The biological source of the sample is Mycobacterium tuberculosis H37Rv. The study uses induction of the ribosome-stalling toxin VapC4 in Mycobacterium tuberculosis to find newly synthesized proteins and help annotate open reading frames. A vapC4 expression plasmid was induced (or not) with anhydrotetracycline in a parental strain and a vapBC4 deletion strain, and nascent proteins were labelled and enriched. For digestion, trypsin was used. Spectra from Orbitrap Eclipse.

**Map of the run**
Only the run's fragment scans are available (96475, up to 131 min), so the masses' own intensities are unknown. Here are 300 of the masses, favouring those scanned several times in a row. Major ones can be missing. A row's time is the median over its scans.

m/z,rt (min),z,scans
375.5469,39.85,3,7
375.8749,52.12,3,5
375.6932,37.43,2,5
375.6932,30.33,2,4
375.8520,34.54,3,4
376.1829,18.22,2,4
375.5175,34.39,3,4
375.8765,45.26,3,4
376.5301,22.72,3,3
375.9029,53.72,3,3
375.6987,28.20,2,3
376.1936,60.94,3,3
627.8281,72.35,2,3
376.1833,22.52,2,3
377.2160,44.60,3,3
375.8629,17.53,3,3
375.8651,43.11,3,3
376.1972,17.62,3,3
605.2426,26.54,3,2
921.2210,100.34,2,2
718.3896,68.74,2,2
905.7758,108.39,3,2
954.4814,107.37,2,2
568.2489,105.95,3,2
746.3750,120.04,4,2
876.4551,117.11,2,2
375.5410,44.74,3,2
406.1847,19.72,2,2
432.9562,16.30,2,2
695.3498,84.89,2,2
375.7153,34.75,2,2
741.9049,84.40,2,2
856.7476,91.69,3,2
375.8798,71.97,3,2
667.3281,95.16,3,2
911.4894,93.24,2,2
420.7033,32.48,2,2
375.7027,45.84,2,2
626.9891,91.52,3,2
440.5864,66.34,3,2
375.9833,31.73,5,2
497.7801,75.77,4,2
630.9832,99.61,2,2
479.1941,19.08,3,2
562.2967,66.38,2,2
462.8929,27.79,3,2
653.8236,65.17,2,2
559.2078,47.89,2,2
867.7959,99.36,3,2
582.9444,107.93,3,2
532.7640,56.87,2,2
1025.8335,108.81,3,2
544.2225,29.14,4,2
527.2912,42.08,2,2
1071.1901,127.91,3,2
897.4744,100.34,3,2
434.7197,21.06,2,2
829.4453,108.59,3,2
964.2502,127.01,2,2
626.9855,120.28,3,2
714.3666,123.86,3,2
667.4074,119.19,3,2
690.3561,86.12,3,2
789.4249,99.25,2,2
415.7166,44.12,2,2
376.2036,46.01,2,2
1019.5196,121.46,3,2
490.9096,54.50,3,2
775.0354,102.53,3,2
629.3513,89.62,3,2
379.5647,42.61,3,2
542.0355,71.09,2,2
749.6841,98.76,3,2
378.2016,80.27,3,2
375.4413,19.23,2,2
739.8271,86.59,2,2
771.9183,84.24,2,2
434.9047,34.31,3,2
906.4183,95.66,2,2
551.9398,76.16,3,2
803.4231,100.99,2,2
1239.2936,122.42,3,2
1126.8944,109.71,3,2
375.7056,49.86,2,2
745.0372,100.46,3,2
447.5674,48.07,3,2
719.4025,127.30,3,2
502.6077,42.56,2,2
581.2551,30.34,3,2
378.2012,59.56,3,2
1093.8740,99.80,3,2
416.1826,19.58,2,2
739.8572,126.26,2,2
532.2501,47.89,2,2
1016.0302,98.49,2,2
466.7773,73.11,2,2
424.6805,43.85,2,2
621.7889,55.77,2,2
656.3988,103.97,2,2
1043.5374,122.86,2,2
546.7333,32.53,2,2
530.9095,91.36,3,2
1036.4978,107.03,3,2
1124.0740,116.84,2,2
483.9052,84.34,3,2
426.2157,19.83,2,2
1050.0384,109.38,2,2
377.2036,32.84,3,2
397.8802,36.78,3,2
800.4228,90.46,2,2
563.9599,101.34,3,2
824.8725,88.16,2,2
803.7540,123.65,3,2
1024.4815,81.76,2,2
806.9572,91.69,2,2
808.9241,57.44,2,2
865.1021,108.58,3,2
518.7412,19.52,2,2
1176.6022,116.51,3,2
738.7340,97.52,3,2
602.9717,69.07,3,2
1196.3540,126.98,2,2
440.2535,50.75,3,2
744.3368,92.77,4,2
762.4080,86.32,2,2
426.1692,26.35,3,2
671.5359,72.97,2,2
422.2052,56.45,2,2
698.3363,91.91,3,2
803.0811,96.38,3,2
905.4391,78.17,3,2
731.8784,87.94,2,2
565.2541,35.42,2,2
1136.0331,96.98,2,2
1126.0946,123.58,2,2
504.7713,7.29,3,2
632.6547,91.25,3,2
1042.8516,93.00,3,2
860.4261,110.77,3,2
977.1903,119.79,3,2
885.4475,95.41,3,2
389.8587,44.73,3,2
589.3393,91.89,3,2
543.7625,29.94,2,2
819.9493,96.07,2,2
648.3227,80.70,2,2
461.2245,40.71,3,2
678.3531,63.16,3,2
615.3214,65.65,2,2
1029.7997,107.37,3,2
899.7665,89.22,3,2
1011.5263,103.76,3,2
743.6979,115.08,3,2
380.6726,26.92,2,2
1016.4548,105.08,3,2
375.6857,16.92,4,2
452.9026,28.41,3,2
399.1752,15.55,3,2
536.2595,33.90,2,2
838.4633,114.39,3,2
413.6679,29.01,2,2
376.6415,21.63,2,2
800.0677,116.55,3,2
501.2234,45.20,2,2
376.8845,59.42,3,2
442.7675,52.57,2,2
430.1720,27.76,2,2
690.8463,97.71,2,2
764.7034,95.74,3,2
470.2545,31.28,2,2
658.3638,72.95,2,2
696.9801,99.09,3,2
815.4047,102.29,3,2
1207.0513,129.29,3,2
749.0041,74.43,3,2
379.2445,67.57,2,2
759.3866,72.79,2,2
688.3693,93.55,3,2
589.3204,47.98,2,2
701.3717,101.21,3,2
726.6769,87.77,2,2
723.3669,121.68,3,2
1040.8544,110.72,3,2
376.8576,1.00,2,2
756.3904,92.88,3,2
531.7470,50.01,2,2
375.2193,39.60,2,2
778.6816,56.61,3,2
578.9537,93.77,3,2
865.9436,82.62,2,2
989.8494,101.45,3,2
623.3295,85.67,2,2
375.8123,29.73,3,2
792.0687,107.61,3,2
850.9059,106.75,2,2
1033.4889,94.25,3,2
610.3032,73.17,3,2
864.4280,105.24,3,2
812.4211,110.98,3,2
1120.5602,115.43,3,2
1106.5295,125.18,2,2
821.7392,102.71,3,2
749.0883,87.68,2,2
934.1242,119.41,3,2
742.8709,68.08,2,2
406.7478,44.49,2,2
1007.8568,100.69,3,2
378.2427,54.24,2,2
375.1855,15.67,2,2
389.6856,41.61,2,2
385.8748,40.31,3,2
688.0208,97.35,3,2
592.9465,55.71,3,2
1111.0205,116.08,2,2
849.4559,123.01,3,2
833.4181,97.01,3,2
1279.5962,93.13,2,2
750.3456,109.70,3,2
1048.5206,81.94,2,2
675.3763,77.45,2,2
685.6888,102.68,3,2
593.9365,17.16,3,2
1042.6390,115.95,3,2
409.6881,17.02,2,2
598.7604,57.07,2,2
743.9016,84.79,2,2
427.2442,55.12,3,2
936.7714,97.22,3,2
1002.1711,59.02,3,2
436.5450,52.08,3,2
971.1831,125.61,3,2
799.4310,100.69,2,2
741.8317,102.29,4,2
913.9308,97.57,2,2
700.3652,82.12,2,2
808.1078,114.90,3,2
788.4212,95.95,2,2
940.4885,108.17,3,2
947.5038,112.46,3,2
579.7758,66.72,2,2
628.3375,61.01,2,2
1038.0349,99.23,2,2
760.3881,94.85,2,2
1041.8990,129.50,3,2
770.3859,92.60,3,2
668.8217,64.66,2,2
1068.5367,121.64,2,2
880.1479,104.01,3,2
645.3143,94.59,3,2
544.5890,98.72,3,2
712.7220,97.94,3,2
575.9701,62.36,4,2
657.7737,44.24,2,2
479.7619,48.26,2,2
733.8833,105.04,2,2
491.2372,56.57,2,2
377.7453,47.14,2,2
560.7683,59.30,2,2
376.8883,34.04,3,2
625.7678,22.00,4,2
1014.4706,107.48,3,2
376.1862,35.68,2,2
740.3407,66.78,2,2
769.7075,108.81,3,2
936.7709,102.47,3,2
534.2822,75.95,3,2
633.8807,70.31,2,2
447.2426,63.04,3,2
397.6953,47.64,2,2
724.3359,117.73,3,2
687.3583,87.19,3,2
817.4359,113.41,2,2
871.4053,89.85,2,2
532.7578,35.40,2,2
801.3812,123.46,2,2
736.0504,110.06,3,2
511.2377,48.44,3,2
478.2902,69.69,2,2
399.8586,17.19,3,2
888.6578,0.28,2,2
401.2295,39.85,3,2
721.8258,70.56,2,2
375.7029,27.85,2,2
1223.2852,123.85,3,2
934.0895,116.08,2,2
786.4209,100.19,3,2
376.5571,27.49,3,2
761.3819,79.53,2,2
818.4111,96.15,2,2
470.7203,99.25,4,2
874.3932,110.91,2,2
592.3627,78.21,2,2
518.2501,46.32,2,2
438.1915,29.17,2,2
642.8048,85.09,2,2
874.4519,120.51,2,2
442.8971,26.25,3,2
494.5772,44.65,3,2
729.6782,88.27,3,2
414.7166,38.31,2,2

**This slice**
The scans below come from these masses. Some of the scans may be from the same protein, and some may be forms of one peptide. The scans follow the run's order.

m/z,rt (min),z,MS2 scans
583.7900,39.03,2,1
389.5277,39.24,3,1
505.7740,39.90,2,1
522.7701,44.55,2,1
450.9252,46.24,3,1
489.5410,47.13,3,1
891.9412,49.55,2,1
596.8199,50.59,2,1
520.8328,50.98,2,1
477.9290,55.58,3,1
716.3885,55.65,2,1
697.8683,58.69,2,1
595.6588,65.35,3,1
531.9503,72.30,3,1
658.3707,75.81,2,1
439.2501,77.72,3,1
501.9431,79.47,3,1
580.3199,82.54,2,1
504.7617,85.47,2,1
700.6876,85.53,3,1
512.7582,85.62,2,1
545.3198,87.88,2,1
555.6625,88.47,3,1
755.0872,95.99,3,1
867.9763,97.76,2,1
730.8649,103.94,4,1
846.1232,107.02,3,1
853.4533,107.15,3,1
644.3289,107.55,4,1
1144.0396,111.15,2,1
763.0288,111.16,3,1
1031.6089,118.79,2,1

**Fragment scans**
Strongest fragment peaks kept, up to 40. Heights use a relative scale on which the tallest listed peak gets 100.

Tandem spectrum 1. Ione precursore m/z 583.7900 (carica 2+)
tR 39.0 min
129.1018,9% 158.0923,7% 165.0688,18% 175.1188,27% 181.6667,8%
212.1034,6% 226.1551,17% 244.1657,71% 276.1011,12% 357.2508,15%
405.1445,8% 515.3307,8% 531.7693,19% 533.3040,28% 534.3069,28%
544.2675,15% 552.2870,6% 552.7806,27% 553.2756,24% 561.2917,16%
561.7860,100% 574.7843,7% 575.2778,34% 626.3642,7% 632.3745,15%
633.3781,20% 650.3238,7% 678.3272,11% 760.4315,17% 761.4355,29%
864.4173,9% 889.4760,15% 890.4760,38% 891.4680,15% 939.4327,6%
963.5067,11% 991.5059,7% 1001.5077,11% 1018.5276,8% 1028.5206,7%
Possible identities:
- RATEGYWAGR (prob. 90%)
From: 5-methyltetrahydropteroyltriglutamate--homocysteine methyltransferase (metE, P9WK07)
Peak annotations: 158.0923 = y1-NH3, 175.1188 = y1, 574.7843 = precursor-H2O^2+, 575.2778 = precursor-NH3^2+, 650.3238 = a6, 678.3272 = b6, 939.4327 = y8
Probably co-isolated: M(+15.99)QEQVSASLR (2+, m/z 582.79): 276.1011 = b2, 405.1445 = b3, 533.3040 = y5, 632.3745 = y6, 760.4315 = y7, 889.4760 = y8

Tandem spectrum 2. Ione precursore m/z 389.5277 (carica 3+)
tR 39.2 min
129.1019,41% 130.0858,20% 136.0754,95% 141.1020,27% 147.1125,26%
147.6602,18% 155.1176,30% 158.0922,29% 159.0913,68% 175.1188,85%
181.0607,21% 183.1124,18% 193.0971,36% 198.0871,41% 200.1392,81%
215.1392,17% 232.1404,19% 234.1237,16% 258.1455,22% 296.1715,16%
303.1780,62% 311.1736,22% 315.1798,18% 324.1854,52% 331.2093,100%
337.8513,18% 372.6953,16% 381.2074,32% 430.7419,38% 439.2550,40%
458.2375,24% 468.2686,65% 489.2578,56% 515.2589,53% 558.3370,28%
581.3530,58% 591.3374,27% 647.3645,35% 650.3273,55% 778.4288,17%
Possible identities:
- RATEGYWAGR (prob. 99%)
From: 5-methyltetrahydropteroyltriglutamate--homocysteine methyltransferase (metE, P9WK07)
Peak annotations: 136.0754 = imm. Y, 158.0922 = y1-NH3, 159.0913 = imm. W, 175.1188 = y1, 232.1404 = y2, 303.1780 = y3, 458.2375 = b4, 489.2578 = y4, 515.2589 = b5

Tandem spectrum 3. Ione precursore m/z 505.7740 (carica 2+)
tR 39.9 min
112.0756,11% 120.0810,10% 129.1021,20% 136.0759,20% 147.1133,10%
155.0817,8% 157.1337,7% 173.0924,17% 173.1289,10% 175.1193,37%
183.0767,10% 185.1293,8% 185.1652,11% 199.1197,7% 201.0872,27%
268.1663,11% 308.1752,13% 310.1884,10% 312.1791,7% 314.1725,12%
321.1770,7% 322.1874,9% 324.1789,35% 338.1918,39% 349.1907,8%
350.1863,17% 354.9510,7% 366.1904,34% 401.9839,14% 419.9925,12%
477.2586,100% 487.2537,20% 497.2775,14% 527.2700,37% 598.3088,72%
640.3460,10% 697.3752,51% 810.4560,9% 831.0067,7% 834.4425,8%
Possible identities:
- EAIVASGAHR (prob. 99%)
From: 5-methyltetrahydropteroyltriglutamate--homocysteine methyltransferase (metE, P9WK07)
Peak annotations: 157.1337 = internal AI-CO, 173.0924 = a2, 175.1193 = y1, 183.0767 = b2-H2O, 185.1293 = internal AI, 201.0872 = b2, 312.1791 = y2, 314.1725 = b3, 349.1907 = y7^2+, 366.1904 = y3-NH3, 527.2700 = y5, 598.3088 = y6, 697.3752 = y7, 810.4560 = y8

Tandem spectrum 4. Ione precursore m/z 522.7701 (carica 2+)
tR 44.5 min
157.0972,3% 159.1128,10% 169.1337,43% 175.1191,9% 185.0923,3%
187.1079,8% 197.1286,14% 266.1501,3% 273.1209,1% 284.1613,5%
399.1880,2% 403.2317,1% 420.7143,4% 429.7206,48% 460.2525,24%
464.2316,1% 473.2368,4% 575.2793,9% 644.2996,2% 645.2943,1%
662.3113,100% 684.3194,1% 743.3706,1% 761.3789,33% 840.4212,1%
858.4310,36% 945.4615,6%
Possible identities:
- VSPVSDGLDR (prob. 99%)
From: 5-methyltetrahydropteroyltriglutamate--homocysteine methyltransferase (metE, P9WK07)
Peak annotations: 157.0972 = internal SP-CO, 159.1128 = a2, 169.1337 = internal PV-CO, 175.1191 = y1, 185.0923 = internal SP, 187.1079 = b2, 197.1286 = internal PV, 266.1501 = b3-H2O, 273.1209 = y2-NH3, 284.1613 = b3, 399.1880 = internal PVSD, 403.2317 = y3, 420.7143 = y8-H2O^2+, 429.7206 = y8^2+, 460.2525 = y4, 464.2316 = y9-H2O^2+, 473.2368 = y9^2+, 575.2793 = y5, 644.2996 = y6-H2O, 662.3113 = y6, 743.3706 = y7-H2O, 761.3789 = y7, 840.4212 = y8-H2O, 858.4310 = y8, 945.4615 = y9

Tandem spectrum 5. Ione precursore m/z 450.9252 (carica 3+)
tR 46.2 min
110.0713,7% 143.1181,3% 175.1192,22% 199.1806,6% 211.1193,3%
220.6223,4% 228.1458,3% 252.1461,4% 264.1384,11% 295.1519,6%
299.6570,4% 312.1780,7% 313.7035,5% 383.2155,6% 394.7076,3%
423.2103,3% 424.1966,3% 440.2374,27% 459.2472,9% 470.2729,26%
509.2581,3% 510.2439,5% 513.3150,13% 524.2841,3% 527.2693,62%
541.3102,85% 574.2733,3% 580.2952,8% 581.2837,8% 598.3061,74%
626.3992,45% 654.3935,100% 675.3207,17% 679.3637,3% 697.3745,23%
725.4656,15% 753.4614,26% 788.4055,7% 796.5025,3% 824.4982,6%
Relative to scan 3, this peptide measures about 340.22 Da heavier. Recurring here: scan 3's y1, y2, y5, y6 and y7. Shifted by that mass: scan 3's b2 to 541.3102 (b5 here), b3 to 654.3935 (b6 here).
Possible identities:
- ARIEAIVASGAHR (prob. 99%)
From: 5-methyltetrahydropteroyltriglutamate--homocysteine methyltransferase (metE, P9WK07)
Peak annotations: 110.0713 = imm. H, 175.1192 = y1, 211.1193 = b2-NH3, 220.6223 = y4^2+, 228.1458 = b2, 264.1384 = y5^2+, 295.1519 = y2-NH3, 299.6570 = y6^2+, 312.1780 = y2, 383.2155 = y3, 423.2103 = y4-NH3, 440.2374 = y4, 470.2729 = b4, 509.2581 = y5-H2O, 510.2439 = y5-NH3, 513.3150 = a5, 524.2841 = b5-NH3, 527.2693 = y5, 541.3102 = b5, 580.2952 = y6-H2O, 581.2837 = y6-NH3, 598.3061 = y6, 626.3992 = a6, 654.3935 = b6, 679.3637 = y7-H2O, 697.3745 = y7, 725.4656 = a7, 753.4614 = b7, 796.5025 = a8, 824.4982 = b8
Probably co-isolated: ILTDHFR (2+, m/z 451.25): 459.2472 = y3, 574.2733 = y4, 675.3207 = y5, 788.4055 = y6

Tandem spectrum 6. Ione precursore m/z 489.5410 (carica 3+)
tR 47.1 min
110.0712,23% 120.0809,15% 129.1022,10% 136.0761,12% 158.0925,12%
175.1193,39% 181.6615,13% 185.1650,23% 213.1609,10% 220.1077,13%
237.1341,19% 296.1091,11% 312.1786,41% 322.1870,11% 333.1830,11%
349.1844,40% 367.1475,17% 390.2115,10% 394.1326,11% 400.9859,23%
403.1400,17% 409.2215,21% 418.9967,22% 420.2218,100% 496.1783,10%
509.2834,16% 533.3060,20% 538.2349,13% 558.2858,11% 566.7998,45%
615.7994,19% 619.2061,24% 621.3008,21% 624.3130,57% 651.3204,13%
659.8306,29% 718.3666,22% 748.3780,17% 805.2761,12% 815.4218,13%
Possible identities:
- DGHDAVADEIASSR with an aluminium ion in place of three protons (+23.958 Da) (unlocalised) (prob. 40%)
From: 5-methyltetrahydropteroyltriglutamate--homocysteine methyltransferase (metE, P9WK07), if the peptide is right
Peak annotations: 110.0712 = imm. H, 158.0925 = y1-NH3, 175.1193 = y1, 349.1844 = y3, 394.1326 = b8-H2O^2+, 403.1400 = b8^2+, 420.2218 = y4, 533.3060 = y5, 619.2061 = b6, 805.2761 = b8

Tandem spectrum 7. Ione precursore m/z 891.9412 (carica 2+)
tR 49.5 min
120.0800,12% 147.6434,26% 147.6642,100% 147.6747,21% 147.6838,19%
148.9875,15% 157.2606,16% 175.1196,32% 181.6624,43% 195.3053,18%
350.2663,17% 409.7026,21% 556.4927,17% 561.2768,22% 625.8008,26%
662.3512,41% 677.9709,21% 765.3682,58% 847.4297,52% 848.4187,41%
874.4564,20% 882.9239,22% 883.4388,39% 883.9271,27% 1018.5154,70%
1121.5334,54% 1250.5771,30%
Possible identities:
- ALRDGHDAVADEIASSR (prob. 90%)
From: 5-methyltetrahydropteroyltriglutamate--homocysteine methyltransferase (metE, P9WK07)
Peak annotations: 175.1196 = y1, 409.7026 = b8-H2O^2+, 561.2768 = b11^2+, 625.8008 = b12^2+, 662.3512 = y6, 765.3682 = b7, 847.4297 = y16-H2O^2+, 848.4187 = y8, 882.9239 = precursor-H2O^2+, 883.4388 = precursor-NH3^2+, 1018.5154 = y10, 1121.5334 = b11, 1250.5771 = b12

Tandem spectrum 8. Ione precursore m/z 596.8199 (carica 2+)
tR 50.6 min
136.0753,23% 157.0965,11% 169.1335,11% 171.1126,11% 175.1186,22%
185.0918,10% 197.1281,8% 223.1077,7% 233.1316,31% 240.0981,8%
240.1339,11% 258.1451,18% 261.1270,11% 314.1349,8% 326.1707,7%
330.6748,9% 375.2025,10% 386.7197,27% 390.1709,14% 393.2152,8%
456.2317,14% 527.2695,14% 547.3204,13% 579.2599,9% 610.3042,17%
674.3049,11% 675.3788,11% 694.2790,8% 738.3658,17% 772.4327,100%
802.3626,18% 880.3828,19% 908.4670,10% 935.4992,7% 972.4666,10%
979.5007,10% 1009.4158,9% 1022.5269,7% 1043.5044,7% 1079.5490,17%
Possible identities:
- IGSYPQTSAIR (prob. 99%)
From: 5-methyltetrahydropteroyltriglutamate--homocysteine methyltransferase (metE, P9WK07)
Peak annotations: 136.0753 = imm. Y, 171.1126 = b2, 175.1186 = y1, 240.1339 = b3-H2O, 258.1451 = b3, 386.7197 = y7^2+, 547.3204 = y5, 675.3788 = y6, 772.4327 = y7, 935.4992 = y8, 1022.5269 = y9, 1079.5490 = y10

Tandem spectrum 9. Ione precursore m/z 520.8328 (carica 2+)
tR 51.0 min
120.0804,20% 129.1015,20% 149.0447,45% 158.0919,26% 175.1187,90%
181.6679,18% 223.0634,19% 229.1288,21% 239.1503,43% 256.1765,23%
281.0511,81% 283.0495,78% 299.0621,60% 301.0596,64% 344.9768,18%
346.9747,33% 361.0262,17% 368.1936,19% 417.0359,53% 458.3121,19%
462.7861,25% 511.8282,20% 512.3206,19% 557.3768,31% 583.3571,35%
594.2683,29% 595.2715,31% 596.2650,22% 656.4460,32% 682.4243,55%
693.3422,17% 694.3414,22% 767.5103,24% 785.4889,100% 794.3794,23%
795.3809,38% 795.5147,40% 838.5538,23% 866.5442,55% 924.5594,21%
Possible identities:
- VREVVVLAR (prob. 99%)
From: 5-methyltetrahydropteroyltriglutamate--homocysteine methyltransferase (metE, P9WK07)
Peak annotations: 158.0919 = y1-NH3, 175.1187 = y1, 229.1288 = y2-NH3, 239.1503 = b2-NH3, 256.1765 = b2, 368.1936 = b3-NH3, 458.3121 = y4, 462.7861 = y8-NH3^2+, 511.8282 = precursor-H2O^2+, 512.3206 = precursor-NH3^2+, 557.3768 = y5, 583.3571 = b5, 656.4460 = y6, 682.4243 = b6, 767.5103 = a7, 785.4889 = y7, 795.5147 = b7, 838.5538 = a8, 866.5442 = b8, 924.5594 = y8-NH3

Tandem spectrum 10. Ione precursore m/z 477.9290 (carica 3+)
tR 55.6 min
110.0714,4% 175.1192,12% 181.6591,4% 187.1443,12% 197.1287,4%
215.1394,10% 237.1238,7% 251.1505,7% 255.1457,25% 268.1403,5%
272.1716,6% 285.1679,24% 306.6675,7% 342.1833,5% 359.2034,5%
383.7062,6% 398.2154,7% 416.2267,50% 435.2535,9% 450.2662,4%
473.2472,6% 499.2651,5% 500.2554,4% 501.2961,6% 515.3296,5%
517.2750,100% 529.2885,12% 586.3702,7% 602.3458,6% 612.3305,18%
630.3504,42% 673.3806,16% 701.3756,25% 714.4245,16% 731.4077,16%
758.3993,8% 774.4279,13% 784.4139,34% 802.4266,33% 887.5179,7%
Possible identities:
- RQPFTATITGSPR (prob. 99%)
From: 5-methyltetrahydropteroyltriglutamate--homocysteine methyltransferase (metE, P9WK07)
Peak annotations: 175.1192 = y1, 187.1443 = internal TI-CO, 197.1287 = internal TI-H2O, 215.1394 = internal TI, 255.1457 = y2-NH3, 268.1403 = b2-NH3, 272.1716 = y2, 285.1679 = b2, 306.6675 = b5-H2O^2+, 342.1833 = y3-NH3, 359.2034 = y3, 398.2154 = y4-H2O, 416.2267 = y4, 499.2651 = y5-H2O, 500.2554 = y5-NH3, 501.2961 = a4, 517.2750 = y5, 529.2885 = b4, 612.3305 = b5-H2O, 630.3504 = y6, 673.3806 = a6, 701.3756 = b6, 731.4077 = y7, 774.4279 = a7, 784.4139 = b7-H2O, 802.4266 = b7

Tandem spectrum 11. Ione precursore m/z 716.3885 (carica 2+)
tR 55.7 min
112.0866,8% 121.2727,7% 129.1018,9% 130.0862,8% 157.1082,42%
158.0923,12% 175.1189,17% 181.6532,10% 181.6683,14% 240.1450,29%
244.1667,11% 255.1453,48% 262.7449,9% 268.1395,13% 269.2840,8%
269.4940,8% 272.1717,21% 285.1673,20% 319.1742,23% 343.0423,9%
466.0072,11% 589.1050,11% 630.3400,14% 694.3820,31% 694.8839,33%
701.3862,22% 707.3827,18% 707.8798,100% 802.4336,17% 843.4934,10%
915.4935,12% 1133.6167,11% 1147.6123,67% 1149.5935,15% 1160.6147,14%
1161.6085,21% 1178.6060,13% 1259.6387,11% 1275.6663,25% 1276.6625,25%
Same neutral mass as scan 10, in a different charge state and at about the same time. Recurring here: scan 10's b2, b6, b7, y1 and y2.
Possible identities:
- RQPFTATITGSPR (prob. 99%)
From: 5-methyltetrahydropteroyltriglutamate--homocysteine methyltransferase (metE, P9WK07)
Peak annotations: 112.0866 = imm. R-NH3, 157.1082 = y1-H2O, 158.0923 = y1-NH3, 175.1189 = y1, 255.1453 = y2-NH3, 268.1395 = b2-NH3, 272.1717 = y2, 285.1673 = b2, 630.3400 = b5, 701.3862 = b6, 707.3827 = precursor-H2O^2+, 707.8798 = precursor-NH3^2+, 802.4336 = b7, 915.4935 = b8, 1147.6123 = y11, 1160.6147 = b11, 1275.6663 = y12, 1276.6625 = y12 isotope

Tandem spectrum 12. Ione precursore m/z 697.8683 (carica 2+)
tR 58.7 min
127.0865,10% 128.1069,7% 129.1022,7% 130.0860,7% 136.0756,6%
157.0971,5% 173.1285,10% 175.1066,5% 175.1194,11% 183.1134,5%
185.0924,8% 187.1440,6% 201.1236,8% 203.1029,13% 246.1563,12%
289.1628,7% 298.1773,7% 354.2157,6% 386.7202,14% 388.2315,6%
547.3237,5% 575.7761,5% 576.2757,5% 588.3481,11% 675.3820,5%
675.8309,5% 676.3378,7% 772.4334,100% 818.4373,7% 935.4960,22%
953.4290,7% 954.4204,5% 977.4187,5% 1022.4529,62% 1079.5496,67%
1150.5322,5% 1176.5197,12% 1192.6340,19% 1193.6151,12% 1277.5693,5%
Relative to scan 8, the neutral mass is about 202.10 Da heavier. Recurring here: that scan's y1, y5, y6, y7, y7^2+, y8 and y10.
Possible identities:
- TTIGSYPQTSAIR (prob. 99%)
From: 5-methyltetrahydropteroyltriglutamate--homocysteine methyltransferase (metE, P9WK07)
Peak annotations: 136.0756 = imm. Y, 175.1066 = a2, 175.1194 = y1, 185.0924 = b2-H2O, 203.1029 = b2, 298.1773 = b3-H2O, 386.7202 = y7^2+, 547.3237 = y5, 675.3820 = y6, 772.4334 = y7, 935.4960 = y8, 1079.5496 = y10, 1192.6340 = y11

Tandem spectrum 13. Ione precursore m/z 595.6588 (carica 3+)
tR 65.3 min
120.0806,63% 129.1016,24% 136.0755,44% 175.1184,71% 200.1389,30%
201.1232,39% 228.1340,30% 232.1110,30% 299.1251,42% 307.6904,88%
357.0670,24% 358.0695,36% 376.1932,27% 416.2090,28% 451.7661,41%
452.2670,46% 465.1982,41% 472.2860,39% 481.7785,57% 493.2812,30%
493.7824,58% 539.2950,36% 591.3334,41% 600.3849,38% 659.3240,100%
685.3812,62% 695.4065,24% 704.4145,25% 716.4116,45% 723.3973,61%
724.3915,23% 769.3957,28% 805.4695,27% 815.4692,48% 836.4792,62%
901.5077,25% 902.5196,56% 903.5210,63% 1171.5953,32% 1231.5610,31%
Possible identities:
- C(+57.02)VRPPILYGDVSRPR (prob. 90%)
From: 5-methyltetrahydropteroyltriglutamate--homocysteine methyltransferase (metE, P9WK07)
Peak annotations: 136.0755 = imm. Y, 175.1184 = y1, 232.1110 = a2, 307.6904 = y5^2+, 416.2090 = b3, 685.3812 = y12^2+, 695.4065 = a6, 723.3973 = b6, 769.3957 = y7-NH3, 836.4792 = b7, 1171.5953 = b10

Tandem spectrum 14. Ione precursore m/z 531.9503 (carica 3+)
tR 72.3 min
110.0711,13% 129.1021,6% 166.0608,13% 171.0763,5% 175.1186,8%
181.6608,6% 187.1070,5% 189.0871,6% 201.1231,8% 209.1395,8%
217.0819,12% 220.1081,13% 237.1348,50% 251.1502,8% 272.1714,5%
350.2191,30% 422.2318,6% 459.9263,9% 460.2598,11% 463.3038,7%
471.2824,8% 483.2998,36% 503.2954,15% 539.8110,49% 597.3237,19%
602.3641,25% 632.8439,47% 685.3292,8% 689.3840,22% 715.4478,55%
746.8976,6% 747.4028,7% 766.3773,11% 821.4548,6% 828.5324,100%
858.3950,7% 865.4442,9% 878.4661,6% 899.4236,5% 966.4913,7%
Possible identities:
- TDIADHALESLRPR (prob. 99%)
From: NADPH-ferredoxin reductase FprA (fprA, P9WIQ3)
Peak annotations: 110.0711 = imm. H, 175.1186 = y1, 189.0871 = a2, 217.0819 = b2, 272.1714 = y2, 422.2318 = y11^3+, 459.9263 = y12^3+, 460.2598 = y12^3+ isotope, 471.2824 = y8^2+, 539.8110 = y9^2+, 597.3237 = y10^2+, 632.8439 = y11^2+, 689.3840 = y12^2+, 746.8976 = y13^2+, 747.4028 = y13^2+ isotope
Probably co-isolated: VHLLVSALGR (2+, m/z 532.83): 237.1348 = b2, 350.2191 = b3, 463.3038 = b4, 503.2954 = y5, 602.3641 = y6, 715.4478 = y7, 828.5324 = y8

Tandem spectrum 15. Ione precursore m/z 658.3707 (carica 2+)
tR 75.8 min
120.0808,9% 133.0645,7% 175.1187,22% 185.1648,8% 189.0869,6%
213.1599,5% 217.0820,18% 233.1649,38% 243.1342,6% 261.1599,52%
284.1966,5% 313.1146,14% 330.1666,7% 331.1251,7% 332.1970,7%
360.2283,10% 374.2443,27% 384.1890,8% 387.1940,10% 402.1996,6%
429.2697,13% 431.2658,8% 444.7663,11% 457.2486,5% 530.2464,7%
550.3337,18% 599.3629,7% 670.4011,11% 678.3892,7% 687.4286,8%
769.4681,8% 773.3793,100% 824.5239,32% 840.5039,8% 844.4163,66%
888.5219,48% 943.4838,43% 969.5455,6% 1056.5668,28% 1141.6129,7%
Possible identities:
- SELEAVAATLRR (prob. 99%)
From: 5-methyltetrahydropteroyltriglutamate--homocysteine methyltransferase (metE, P9WK07)
Peak annotations: 175.1187 = y1, 189.0869 = a2, 217.0820 = b2, 330.1666 = b3, 429.2697 = y8^2+, 530.2464 = b5, 550.3337 = y10^2+, 599.3629 = y5-NH3, 670.4011 = y6-NH3, 687.4286 = y6, 769.4681 = y7-NH3, 840.5039 = y8-NH3, 969.5455 = y9-NH3, 1141.6129 = b11
Probably co-isolated: IFLVAPSSTPER (2+, m/z 658.86): 261.1599 = b2, 374.2443 = b3, 773.3793 = y7, 844.4163 = y8, 943.4838 = y9, 1056.5668 = y10

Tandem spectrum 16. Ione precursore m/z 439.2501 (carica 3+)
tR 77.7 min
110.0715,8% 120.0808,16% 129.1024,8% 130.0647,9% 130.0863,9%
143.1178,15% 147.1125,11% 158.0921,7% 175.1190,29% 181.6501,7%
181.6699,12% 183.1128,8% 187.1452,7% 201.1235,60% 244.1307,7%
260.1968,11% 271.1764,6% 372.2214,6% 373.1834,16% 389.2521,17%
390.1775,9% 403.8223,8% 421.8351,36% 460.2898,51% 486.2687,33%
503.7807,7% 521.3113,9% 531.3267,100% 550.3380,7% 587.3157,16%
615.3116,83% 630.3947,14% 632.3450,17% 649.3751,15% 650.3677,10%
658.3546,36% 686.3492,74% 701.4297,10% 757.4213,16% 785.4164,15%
Possible identities:
- RSELEAVAATLR (prob. 99%)
From: 5-methyltetrahydropteroyltriglutamate--homocysteine methyltransferase (metE, P9WK07)
Peak annotations: 158.0921 = y1-NH3, 175.1190 = y1, 244.1307 = internal AAT, 271.1764 = y2-NH3, 372.2214 = y3-NH3, 373.1834 = b3, 389.2521 = y3, 460.2898 = y4, 486.2687 = b4, 531.3267 = y5, 587.3157 = a5, 615.3116 = b5, 630.3947 = y6, 658.3546 = a6, 686.3492 = b6, 701.4297 = y7, 757.4213 = a7, 785.4164 = b7

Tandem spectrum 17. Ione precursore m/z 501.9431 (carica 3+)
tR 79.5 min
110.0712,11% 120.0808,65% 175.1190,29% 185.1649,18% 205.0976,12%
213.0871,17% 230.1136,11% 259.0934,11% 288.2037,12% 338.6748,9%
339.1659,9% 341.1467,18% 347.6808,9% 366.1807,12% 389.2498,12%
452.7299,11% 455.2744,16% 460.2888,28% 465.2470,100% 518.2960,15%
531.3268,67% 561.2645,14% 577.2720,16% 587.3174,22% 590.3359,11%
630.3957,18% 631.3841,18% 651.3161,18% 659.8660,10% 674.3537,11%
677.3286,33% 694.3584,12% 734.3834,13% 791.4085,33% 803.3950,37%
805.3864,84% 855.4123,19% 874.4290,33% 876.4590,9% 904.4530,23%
Compared with scan 16, the neutral mass is about 188.08 Da heavier. Recurring here: scan 16's y1, y3, y4, y5 and y6. Shifted by that mass: scan 16's b3 to 561.2645 (b5 here), b4 to 674.3537 (b6 here), b5 to 803.3950 (b7 here), b6 to 874.4290 (b8 here).
Possible identities:
- TSRSELEAVAATLR (prob. 99%)
From: 5-methyltetrahydropteroyltriglutamate--homocysteine methyltransferase (metE, P9WK07)
Peak annotations: 175.1190 = y1, 288.2037 = y2, 389.2498 = y3, 460.2888 = y4, 531.3268 = y5, 561.2645 = b5, 630.3957 = y6, 674.3537 = b6, 803.3950 = b7, 874.4290 = b8

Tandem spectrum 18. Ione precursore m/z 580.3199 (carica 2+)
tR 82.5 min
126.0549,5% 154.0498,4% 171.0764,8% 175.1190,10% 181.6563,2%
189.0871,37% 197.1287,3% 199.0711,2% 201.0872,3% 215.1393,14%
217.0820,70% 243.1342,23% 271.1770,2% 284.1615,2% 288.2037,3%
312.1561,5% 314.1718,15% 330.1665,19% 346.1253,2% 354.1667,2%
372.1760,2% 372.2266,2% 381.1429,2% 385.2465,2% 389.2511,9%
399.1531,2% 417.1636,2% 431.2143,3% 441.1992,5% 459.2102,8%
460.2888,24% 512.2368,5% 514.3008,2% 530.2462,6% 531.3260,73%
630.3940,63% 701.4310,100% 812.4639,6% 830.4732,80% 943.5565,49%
Against scan 15, the neutral mass is about 156.10 Da lighter. The peaks in common include scan 15's b2, b3, b5 and y1. Moved by the same mass: scan 15's y6 to 531.3260 (y5 here).
Possible identities:
- SELEAVAATLR (prob. 99%)
From: 5-methyltetrahydropteroyltriglutamate--homocysteine methyltransferase (metE, P9WK07)
Peak annotations: 175.1190 = y1, 189.0871 = a2, 197.1287 = internal TL-H2O, 199.0711 = b2-H2O, 201.0872 = internal EA, 215.1393 = internal TL, 217.0820 = b2, 243.1342 = internal EL, 271.1770 = y2-NH3, 288.2037 = y2, 312.1561 = b3-H2O, 314.1718 = internal LEA, 330.1665 = b3, 354.1667 = internal ELE-H2O, 372.1760 = internal ELE, 372.2266 = y3-NH3, 389.2511 = y3, 431.2143 = a4, 441.1992 = b4-H2O, 459.2102 = b4, 460.2888 = y4, 512.2368 = b5-H2O, 514.3008 = y5-NH3, 530.2462 = b5, 531.3260 = y5, 630.3940 = y6, 701.4310 = y7, 812.4639 = y8-H2O, 830.4732 = y8, 943.5565 = y9

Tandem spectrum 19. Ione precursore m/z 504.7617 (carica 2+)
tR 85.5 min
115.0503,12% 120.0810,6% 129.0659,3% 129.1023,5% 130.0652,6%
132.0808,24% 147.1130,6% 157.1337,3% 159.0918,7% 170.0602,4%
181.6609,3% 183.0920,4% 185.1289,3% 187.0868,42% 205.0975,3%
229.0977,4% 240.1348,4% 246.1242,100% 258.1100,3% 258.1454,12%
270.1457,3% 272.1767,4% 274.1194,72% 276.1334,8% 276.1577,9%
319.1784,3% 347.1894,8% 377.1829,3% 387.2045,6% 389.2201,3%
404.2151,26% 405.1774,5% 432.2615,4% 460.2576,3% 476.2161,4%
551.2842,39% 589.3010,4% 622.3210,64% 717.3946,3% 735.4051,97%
Possible identities:
- SWLAFGAEK (prob. 99%)
From: 5-methyltetrahydropteroyltriglutamate--homocysteine methyltransferase (metE, P9WK07)
Peak annotations: 120.0810 = imm. F, 129.0659 = internal GA, 129.1023 = y1-H2O, 147.1130 = y1, 157.1337 = internal LA-CO, 159.0918 = imm. W, 185.1289 = internal LA, 205.0975 = internal FG, 246.1242 = a2, 258.1100 = internal GAE, 258.1454 = y2-H2O, 274.1194 = b2, 276.1334 = internal AFG, 276.1577 = y2, 347.1894 = y3, 387.2045 = b3, 389.2201 = internal LAFG, 404.2151 = y4, 405.1774 = internal FGAE, 551.2842 = y5, 622.3210 = y6, 717.3946 = y7-H2O, 735.4051 = y7

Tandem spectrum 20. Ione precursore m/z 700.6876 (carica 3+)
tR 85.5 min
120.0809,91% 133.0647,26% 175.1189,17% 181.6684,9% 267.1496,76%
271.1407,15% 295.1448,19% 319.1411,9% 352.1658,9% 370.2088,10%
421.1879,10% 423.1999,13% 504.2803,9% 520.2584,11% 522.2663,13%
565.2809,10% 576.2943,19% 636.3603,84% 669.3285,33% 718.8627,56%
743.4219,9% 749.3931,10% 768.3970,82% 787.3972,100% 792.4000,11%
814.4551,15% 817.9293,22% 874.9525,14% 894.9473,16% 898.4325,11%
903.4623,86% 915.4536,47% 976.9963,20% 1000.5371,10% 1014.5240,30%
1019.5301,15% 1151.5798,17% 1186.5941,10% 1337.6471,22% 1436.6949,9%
Possible identities:
- FFGNVVVGEHVQPGELSER (prob. 99%)
From: NADPH-ferredoxin reductase FprA (fprA, P9WIQ3)
Peak annotations: 120.0809 = imm. F, 175.1189 = y1, 267.1496 = a2, 271.1407 = internal GNV, 295.1448 = b2, 319.1411 = internal FGN, 352.1658 = b3, 370.2088 = internal GNVV, 423.1999 = internal VGEH, 504.2803 = y4, 565.2809 = b5, 576.2943 = y10^2+, 669.3285 = y12^2+, 718.8627 = y13^2+, 768.3970 = y14^2+, 787.3972 = y7, 817.9293 = y15^2+, 874.9525 = y16^2+, 894.9473 = y17-NH3^2+, 898.4325 = y8-NH3, 903.4623 = y17^2+, 915.4536 = y8, 976.9963 = y18^2+, 1014.5240 = y9, 1151.5798 = y10, 1337.6471 = y12
Probably co-isolated: TLDAWAANLQAAR (2+, m/z 700.87): 743.4219 = y7, 814.4551 = y8, 1000.5371 = y9, 1186.5941 = y11

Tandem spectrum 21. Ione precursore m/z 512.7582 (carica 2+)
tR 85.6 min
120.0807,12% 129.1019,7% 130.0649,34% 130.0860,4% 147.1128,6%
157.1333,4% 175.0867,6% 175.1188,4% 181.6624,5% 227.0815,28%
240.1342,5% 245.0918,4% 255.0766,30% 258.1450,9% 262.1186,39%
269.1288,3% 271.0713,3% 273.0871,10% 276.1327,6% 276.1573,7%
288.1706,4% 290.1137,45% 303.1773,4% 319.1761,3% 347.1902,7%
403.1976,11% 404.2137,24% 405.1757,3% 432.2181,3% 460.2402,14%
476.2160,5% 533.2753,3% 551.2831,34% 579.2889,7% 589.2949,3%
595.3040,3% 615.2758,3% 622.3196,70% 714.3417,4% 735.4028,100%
Against scan 19, the neutral mass is about 15.99 Da heavier. Recurring here: scan 19's y1, y2, y3, y4, y5, y6 and y7. Shifted by that mass: that scan's b2 to 290.1137, b3 to 403.1976.
Possible identities:
- SW(+15.99)LAFGAEK (prob. 75%)
From: 5-methyltetrahydropteroyltriglutamate--homocysteine methyltransferase (metE, P9WK07), if the peptide is right
Peak annotations: 120.0807 = imm. F, 129.1019 = y1-H2O, 130.0860 = y1-NH3, 147.1128 = y1, 258.1450 = y2-H2O, 262.1186 = a2, 276.1327 = internal AFG, 276.1573 = y2, 290.1137 = b2, 347.1902 = y3, 403.1976 = b3, 404.2137 = y4, 405.1757 = internal FGAE, 460.2402 = y8-H2O^2+, 533.2753 = y5-H2O, 551.2831 = y5, 622.3196 = y6, 735.4028 = y7

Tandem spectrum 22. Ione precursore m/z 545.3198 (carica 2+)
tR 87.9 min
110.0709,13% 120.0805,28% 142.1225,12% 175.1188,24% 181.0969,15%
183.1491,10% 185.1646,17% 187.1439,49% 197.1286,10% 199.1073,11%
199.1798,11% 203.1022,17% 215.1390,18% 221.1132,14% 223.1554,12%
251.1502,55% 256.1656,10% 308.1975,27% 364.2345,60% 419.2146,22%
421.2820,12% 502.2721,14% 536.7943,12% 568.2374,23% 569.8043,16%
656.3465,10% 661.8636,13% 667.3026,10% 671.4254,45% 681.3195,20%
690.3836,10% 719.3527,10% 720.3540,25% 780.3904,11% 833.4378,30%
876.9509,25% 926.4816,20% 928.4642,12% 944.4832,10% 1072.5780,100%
Possible identities:
- LHLPPLPTTT (prob. 70%)
From: 5-methyltetrahydropteroyltriglutamate--homocysteine methyltransferase (metE, P9WK07), if the peptide is right
Peak annotations: 110.0709 = imm. H, 203.1022 = y2-H2O, 221.1132 = y2, 223.1554 = a2, 251.1502 = b2, 308.1975 = internal LPP, 364.2345 = b3, 419.2146 = y4, 421.2820 = internal LPPL, 671.4254 = b6

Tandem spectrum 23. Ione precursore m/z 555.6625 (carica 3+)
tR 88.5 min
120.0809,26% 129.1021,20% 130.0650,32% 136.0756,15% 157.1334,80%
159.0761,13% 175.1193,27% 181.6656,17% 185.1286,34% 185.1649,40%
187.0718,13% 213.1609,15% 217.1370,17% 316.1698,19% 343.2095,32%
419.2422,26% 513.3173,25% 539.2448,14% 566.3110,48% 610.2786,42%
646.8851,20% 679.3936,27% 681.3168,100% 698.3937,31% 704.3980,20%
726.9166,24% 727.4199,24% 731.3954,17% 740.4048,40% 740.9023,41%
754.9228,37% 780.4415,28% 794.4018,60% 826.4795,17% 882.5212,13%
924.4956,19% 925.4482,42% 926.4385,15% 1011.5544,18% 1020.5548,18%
Possible identities:
- VLAELKEALGQGIPAR (prob. 90%)
From: 5-methyltetrahydropteroyltriglutamate--homocysteine methyltransferase (metE, P9WK07)
Peak annotations: 175.1193 = y1, 185.1649 = a2, 213.1609 = b2, 343.2095 = y3, 419.2422 = b8-NH3^2+, 513.3173 = y5, 698.3937 = y7, 726.9166 = y14^2+, 727.4199 = y14^2+ isotope, 882.5212 = y9, 1011.5544 = y10

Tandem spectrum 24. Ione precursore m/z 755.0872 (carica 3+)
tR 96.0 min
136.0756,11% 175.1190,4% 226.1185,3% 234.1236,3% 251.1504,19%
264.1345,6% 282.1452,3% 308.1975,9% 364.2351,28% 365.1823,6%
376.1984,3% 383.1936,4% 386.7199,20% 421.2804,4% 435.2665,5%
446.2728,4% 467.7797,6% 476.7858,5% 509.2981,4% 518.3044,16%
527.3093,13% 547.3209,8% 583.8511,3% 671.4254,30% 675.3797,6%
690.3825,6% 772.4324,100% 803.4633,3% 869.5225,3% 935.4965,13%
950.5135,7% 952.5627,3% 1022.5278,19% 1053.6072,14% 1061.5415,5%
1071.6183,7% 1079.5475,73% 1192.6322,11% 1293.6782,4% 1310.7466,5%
Relative to scan 12, this peptide measures about 868.52 Da heavier. Recurring here: scan 12's y1, y5, y6, y7, y7^2+, y8, y10 and y11. Shifted by that mass: that scan's b2 to 1071.6183 (b10 here).
Possible identities:
- LHLPPLPTTTIGSYPQTSAIR (prob. 99%)
From: 5-methyltetrahydropteroyltriglutamate--homocysteine methyltransferase (metE, P9WK07)
Peak annotations: 136.0756 = imm. Y, 175.1190 = y1, 226.1185 = internal PQ, 251.1504 = b2, 308.1975 = internal LPP, 364.2351 = b3, 386.7199 = y7^2+, 421.2804 = internal LPPL, 435.2665 = b8^2+, 446.2728 = y4, 476.7858 = b9-H2O^2+, 527.3093 = b10-H2O^2+, 547.3209 = y5, 583.8511 = b11-H2O^2+, 671.4254 = b6, 675.3797 = y6, 772.4324 = y7, 869.5225 = b8, 935.4965 = y8, 950.5135 = y18^2+, 952.5627 = b9-H2O, 1022.5278 = y9, 1053.6072 = b10-H2O, 1061.5415 = y10-H2O, 1071.6183 = b10, 1079.5475 = y10, 1192.6322 = y11, 1293.6782 = y12, 1310.7466 = b13-H2O

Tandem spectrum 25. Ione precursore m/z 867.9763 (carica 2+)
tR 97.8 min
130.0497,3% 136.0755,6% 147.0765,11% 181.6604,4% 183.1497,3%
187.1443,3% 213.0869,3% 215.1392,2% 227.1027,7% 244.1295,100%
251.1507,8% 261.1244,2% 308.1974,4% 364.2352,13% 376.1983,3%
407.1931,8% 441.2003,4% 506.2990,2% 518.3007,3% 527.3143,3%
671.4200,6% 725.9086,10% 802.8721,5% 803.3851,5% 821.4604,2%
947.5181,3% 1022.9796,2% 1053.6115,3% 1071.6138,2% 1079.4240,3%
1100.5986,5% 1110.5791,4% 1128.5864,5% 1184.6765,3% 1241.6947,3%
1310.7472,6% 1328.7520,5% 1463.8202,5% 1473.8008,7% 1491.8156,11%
Compared with scan 24, the neutral mass is about 528.30 Da lighter. Shared peaks include that scan's b2, b3, b6 and b10. Moved by the same mass: that scan's y6 to 147.0765 (y1 here), y7 to 244.1295 (y2 here), y8 to 407.1931 (y3 here).
Possible identities:
- LHLPPLPTTTIGSYPQ (prob. 90%)
From: 5-methyltetrahydropteroyltriglutamate--homocysteine methyltransferase (metE, P9WK07)
Peak annotations: 130.0497 = y1-NH3, 136.0755 = imm. Y, 147.0765 = y1, 187.1443 = internal TI-CO, 215.1392 = internal TI, 227.1027 = y2-NH3, 244.1295 = y2, 251.1507 = b2, 261.1244 = internal YP, 308.1974 = internal LPP, 364.2352 = b3, 407.1931 = y3, 506.2990 = internal PPLPT, 527.3143 = b10-H2O^2+, 671.4200 = b6, 1053.6115 = b10-H2O, 1071.6138 = b10, 1310.7472 = b13-H2O, 1328.7520 = b13, 1463.8202 = a14, 1473.8008 = b14-H2O, 1491.8156 = b14

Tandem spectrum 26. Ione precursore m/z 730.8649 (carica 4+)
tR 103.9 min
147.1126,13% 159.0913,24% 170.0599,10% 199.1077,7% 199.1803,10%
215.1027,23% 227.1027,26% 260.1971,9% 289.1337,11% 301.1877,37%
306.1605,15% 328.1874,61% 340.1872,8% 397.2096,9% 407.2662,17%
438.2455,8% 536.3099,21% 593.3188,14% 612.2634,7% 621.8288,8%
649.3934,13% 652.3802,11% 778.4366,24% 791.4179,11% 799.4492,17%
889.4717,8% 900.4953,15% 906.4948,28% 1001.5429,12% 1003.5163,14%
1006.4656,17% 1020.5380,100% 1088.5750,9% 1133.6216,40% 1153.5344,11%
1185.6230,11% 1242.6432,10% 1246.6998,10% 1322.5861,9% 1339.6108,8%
Possible identities:
- WFDTNYHYLVPEIGPSTTFTLHPGK (prob. 90%)
From: 5-methyltetrahydropteroyltriglutamate--homocysteine methyltransferase (metE, P9WK07)
Peak annotations: 147.1126 = y1, 159.0913 = imm. W, 301.1877 = y3, 306.1605 = a2, 340.1872 = internal PEI, 397.2096 = internal PEIG, 438.2455 = y4, 593.3188 = y11^2+, 612.2634 = b9-NH3^2+, 621.8288 = y12^2+, 652.3802 = y6, 791.4179 = y15^2+, 799.4492 = y7, 900.4953 = y8, 1001.5429 = y9, 1088.5750 = y10, 1185.6230 = y11, 1242.6432 = y12, 1322.5861 = b10-NH3, 1339.6108 = b10
Probably co-isolated: VDLLNQEIEFLK (2+, m/z 730.90): 215.1027 = b2, 260.1971 = y2, 328.1874 = b3, 407.2662 = y3, 536.3099 = y4, 649.3934 = y5, 778.4366 = y6, 906.4948 = y7, 1020.5380 = y8, 1133.6216 = y9, 1246.6998 = y10

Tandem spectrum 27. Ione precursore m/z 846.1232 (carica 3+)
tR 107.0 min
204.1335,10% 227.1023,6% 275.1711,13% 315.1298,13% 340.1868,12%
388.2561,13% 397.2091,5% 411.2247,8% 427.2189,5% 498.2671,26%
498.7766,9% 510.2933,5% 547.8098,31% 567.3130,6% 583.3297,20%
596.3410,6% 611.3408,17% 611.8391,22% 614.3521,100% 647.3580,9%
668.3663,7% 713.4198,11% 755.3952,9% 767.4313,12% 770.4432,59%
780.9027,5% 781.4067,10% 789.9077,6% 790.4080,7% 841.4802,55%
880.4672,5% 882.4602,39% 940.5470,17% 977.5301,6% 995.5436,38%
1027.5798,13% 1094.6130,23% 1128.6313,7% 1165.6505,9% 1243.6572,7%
Possible identities:
- TPVEAIGVDLVAGADTSVAGVPELAGK (prob. 90%)
- PTVEAIGVDLVAGADTSVAGVPELAGK (prob. 10%)
The peaks leave doubt about the order of one residue pair.
From: 5-methyltetrahydropteroyltriglutamate--homocysteine methyltransferase (metE, P9WK07)
Peak annotations (top candidate): 204.1335 = y2, 227.1023 = internal PE, 275.1711 = y3, 315.1298 = internal AGAD, 340.1868 = internal PEL, 388.2561 = y4, 397.2091 = internal PVEA, 411.2247 = internal PELA, 427.2189 = b4, 510.2933 = internal PVEAI, 567.3130 = internal PVEAIG, 596.3410 = y6-H2O, 611.3408 = b6, 614.3521 = y6, 668.3663 = b7, 713.4198 = y7, 767.4313 = b8, 770.4432 = y8, 841.4802 = y9, 882.4602 = b9, 940.5470 = y10, 977.5301 = b10-H2O, 995.5436 = b10, 1027.5798 = y11, 1094.6130 = b11, 1128.6313 = y12, 1165.6505 = b12, 1243.6572 = y13

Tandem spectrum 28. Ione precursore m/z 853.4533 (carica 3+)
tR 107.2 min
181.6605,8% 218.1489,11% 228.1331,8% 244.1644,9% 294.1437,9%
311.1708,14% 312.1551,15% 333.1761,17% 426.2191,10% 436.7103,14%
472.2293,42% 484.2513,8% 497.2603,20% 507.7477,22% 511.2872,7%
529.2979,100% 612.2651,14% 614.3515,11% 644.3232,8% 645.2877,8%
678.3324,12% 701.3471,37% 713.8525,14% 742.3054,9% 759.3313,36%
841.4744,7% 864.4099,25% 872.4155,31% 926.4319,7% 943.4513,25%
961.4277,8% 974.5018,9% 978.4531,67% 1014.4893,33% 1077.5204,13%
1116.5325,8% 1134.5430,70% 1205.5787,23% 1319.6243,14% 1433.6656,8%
Possible identities:
- TPVEAIGVDLVAGADTSVAGVPELAGK with a sodium ion in place of a proton (+21.982 Da) (unlocalised) (prob. 35%)
- PGPVARTAGTITDTAASVSSGTATGRR (prob. 15%)
The evidence is split between these peptides.
From: 5-methyltetrahydropteroyltriglutamate--homocysteine methyltransferase (metE, P9WK07), if the peptide is right
Peak annotations (top candidate): 614.3515 = y6, 841.4744 = y9, 974.5018 = y21^2+, 1319.6243 = y14-NH3

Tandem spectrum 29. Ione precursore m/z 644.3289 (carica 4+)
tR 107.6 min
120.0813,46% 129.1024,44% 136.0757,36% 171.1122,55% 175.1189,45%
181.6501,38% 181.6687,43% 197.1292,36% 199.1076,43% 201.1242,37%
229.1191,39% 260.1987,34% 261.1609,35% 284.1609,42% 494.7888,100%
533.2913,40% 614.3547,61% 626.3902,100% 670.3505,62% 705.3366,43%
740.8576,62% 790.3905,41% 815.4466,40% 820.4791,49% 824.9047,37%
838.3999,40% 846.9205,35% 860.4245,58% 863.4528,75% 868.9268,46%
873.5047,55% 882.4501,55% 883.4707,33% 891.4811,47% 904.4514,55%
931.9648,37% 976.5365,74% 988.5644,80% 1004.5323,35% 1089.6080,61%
Possible identities:
- TPVEAIGVDLVAGADTSVAGVPELAGK with a calcium ion in place of two protons (+37.947 Da); the site is not settled (prob. 40%)
From: 5-methyltetrahydropteroyltriglutamate--homocysteine methyltransferase (metE, P9WK07), if the peptide is right
Peak annotations: 129.1024 = y1-H2O, 171.1122 = a2, 199.1076 = b2, 614.3547 = y6, 705.3366 = y15^2+, 740.8576 = y16^2+, 790.3905 = y17^2+, 838.3999 = y18-NH3^2+, 846.9205 = y18^2+, 882.4501 = b9, 904.4514 = y19^2+

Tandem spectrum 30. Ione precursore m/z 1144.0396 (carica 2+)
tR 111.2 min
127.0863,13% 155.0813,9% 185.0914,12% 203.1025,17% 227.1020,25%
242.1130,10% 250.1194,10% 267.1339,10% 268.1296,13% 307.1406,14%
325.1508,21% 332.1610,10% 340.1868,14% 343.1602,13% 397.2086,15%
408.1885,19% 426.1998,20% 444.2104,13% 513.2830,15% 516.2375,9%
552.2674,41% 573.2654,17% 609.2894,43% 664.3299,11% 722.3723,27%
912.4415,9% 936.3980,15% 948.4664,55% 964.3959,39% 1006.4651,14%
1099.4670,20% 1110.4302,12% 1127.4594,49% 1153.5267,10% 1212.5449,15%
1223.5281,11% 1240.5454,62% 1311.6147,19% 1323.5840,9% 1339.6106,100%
Compared with scan 26, this peptide measures about 633.37 Da lighter. Shared peaks include scan 26's b10. Shifted by that mass: scan 26's y8 to 267.1339 (y2 here), y11 to 552.2674 (y5 here), y12 to 609.2894 (y6 here).
Possible identities:
- WFDTNYHYLVPEIGPSTTF (prob. 90%)
From: 5-methyltetrahydropteroyltriglutamate--homocysteine methyltransferase (metE, P9WK07)
Peak annotations: 127.0863 = internal GP-CO, 155.0813 = internal GP, 185.0914 = internal PS, 203.1025 = internal TT, 227.1020 = internal PE, 242.1130 = internal GPS, 267.1339 = y2, 340.1868 = internal PEI, 343.1602 = internal GPST, 397.2086 = internal PEIG, 513.2830 = internal HYLV, 552.2674 = y5, 609.2894 = y6, 722.3723 = y7, 936.3980 = a7, 948.4664 = y9, 964.3959 = b7, 1099.4670 = a8, 1110.4302 = b8-NH3, 1127.4594 = b8, 1212.5449 = a9, 1223.5281 = b9-NH3, 1240.5454 = b9, 1311.6147 = a10, 1339.6106 = b10

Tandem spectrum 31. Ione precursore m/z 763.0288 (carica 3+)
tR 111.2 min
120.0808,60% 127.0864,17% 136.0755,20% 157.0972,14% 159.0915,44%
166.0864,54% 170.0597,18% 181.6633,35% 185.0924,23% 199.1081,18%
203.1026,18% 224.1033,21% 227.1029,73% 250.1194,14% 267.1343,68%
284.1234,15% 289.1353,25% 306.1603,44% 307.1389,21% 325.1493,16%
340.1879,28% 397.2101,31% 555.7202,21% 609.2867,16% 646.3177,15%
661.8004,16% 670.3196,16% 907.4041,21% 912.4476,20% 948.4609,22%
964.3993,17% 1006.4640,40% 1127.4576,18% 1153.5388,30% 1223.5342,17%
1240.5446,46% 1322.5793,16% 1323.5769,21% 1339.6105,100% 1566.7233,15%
Same neutral mass as scan 30, in a different charge state and at about the same time. Shared peaks include that scan's b7, b8, b9, b10, y2, y6 and y9.
Possible identities:
- WFDTNYHYLVPEIGPSTTF (prob. 90%)
From: 5-methyltetrahydropteroyltriglutamate--homocysteine methyltransferase (metE, P9WK07)
Peak annotations: 120.0808 = imm. F, 136.0755 = imm. Y, 157.0972 = internal PS-CO, 159.0915 = imm. W, 166.0864 = y1, 185.0924 = internal PS, 199.1081 = internal PE-CO, 203.1026 = internal TT, 227.1029 = internal PE, 267.1343 = y2, 306.1603 = a2, 340.1879 = internal PEI, 397.2101 = internal PEIG, 555.7202 = b8-NH3^2+, 609.2867 = y6, 661.8004 = b10-NH3^2+, 948.4609 = y9, 964.3993 = b7, 1127.4576 = b8, 1240.5446 = b9, 1322.5793 = b10-NH3, 1323.5769 = b10-NH3 isotope, 1339.6105 = b10

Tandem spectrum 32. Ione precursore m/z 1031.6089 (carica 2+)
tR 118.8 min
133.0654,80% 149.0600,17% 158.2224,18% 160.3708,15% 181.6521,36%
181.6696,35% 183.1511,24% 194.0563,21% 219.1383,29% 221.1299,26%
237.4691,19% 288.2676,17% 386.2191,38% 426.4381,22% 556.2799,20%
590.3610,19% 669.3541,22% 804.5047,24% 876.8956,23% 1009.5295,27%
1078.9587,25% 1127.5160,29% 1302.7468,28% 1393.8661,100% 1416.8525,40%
Possible identities:
- EALGQGIPARPVIIGPITFL (prob. 60%)
From: 5-methyltetrahydropteroyltriglutamate--homocysteine methyltransferase (metE, P9WK07), if the peptide is right
Peak annotations: 556.2799 = b6, 590.3610 = y5, 669.3541 = b7, 1302.7468 = b13, 1393.8661 = y13

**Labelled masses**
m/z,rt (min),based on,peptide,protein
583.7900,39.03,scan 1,RATEGYWAGR,metE
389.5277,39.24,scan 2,RATEGYWAGR,metE
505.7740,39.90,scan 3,EAIVASGAHR,metE
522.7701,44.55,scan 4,VSPVSDGLDR,metE
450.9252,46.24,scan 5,ARIEAIVASGAHR,metE
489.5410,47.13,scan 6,"DGHDAVADEIASSR, carrying an aluminium ion in place of three protons (+23.958 Da) at an undetermined site (only a guess)","metE, if the peptide is right"
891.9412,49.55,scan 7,ALRDGHDAVADEIASSR,metE
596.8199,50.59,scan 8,IGSYPQTSAIR,metE
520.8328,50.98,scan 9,VREVVVLAR,metE
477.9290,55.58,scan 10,RQPFTATITGSPR,metE
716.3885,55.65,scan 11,RQPFTATITGSPR,metE
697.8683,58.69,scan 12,TTIGSYPQTSAIR,metE
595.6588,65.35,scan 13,C(+57.02)VRPPILYGDVSRPR,metE
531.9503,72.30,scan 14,TDIADHALESLRPR,fprA
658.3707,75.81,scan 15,SELEAVAATLRR,metE
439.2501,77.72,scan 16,RSELEAVAATLR,metE
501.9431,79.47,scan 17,TSRSELEAVAATLR,metE
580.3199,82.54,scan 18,SELEAVAATLR,metE
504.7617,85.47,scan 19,SWLAFGAEK,metE
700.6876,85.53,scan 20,FFGNVVVGEHVQPGELSER,fprA
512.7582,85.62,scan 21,SW(+15.99)LAFGAEK (uncertain),"metE, if the peptide is right"
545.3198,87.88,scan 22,LHLPPLPTTT (uncertain),"metE, if the peptide is right"
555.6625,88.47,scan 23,VLAELKEALGQGIPAR,metE
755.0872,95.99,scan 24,LHLPPLPTTTIGSYPQTSAIR,metE
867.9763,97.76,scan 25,LHLPPLPTTTIGSYPQ,metE
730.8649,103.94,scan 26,WFDTNYHYLVPEIGPSTTFTLHPGK,metE
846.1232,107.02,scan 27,TPVEAIGVDLVAGADTSVAGVPELAGK,metE
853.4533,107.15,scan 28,TPVEAIGVDLVAGADTSVAGVPELAGK with a sodium ion in place of a proton (+21.982 Da) (unlocalised) (only a guess),"metE, if the peptide is right"
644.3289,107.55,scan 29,TPVEAIGVDLVAGADTSVAGVPELAGK + a calcium ion in place of two protons (+37.947 Da) (site open) (only a guess),"metE, if the peptide is right"
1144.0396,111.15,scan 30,WFDTNYHYLVPEIGPSTTF,metE
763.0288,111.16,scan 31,WFDTNYHYLVPEIGPSTTF,metE
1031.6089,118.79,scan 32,EALGQGIPARPVIIGPITFL (uncertain),"metE, if the peptide is right"

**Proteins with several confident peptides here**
- Scans 1, 2, 3, 4, 5, 7, 8, 9, 10, 11, 12, 13, 15, 16, 17, 18, 19, 23, 24, 25, 26, 27, 30 and 31: 21 peptides of 5-methyltetrahydropteroyltriglutamate--homocysteine methyltransferase (metE, P9WK07). These scans cover residues 7-19, 28-52, 91-100, 119-159, 261-287, 348-382, 401-413, 427-447 and 522-536 of its 759 residues. Scans 6, 21, 22, 28, 29 and 32 may belong here too.
- Scans 14 and 20: 2 peptides of NADPH-ferredoxin reductase FprA (fprA, P9WIQ3). These scans cover residues 78-96 and 176-189 of its 456 residues.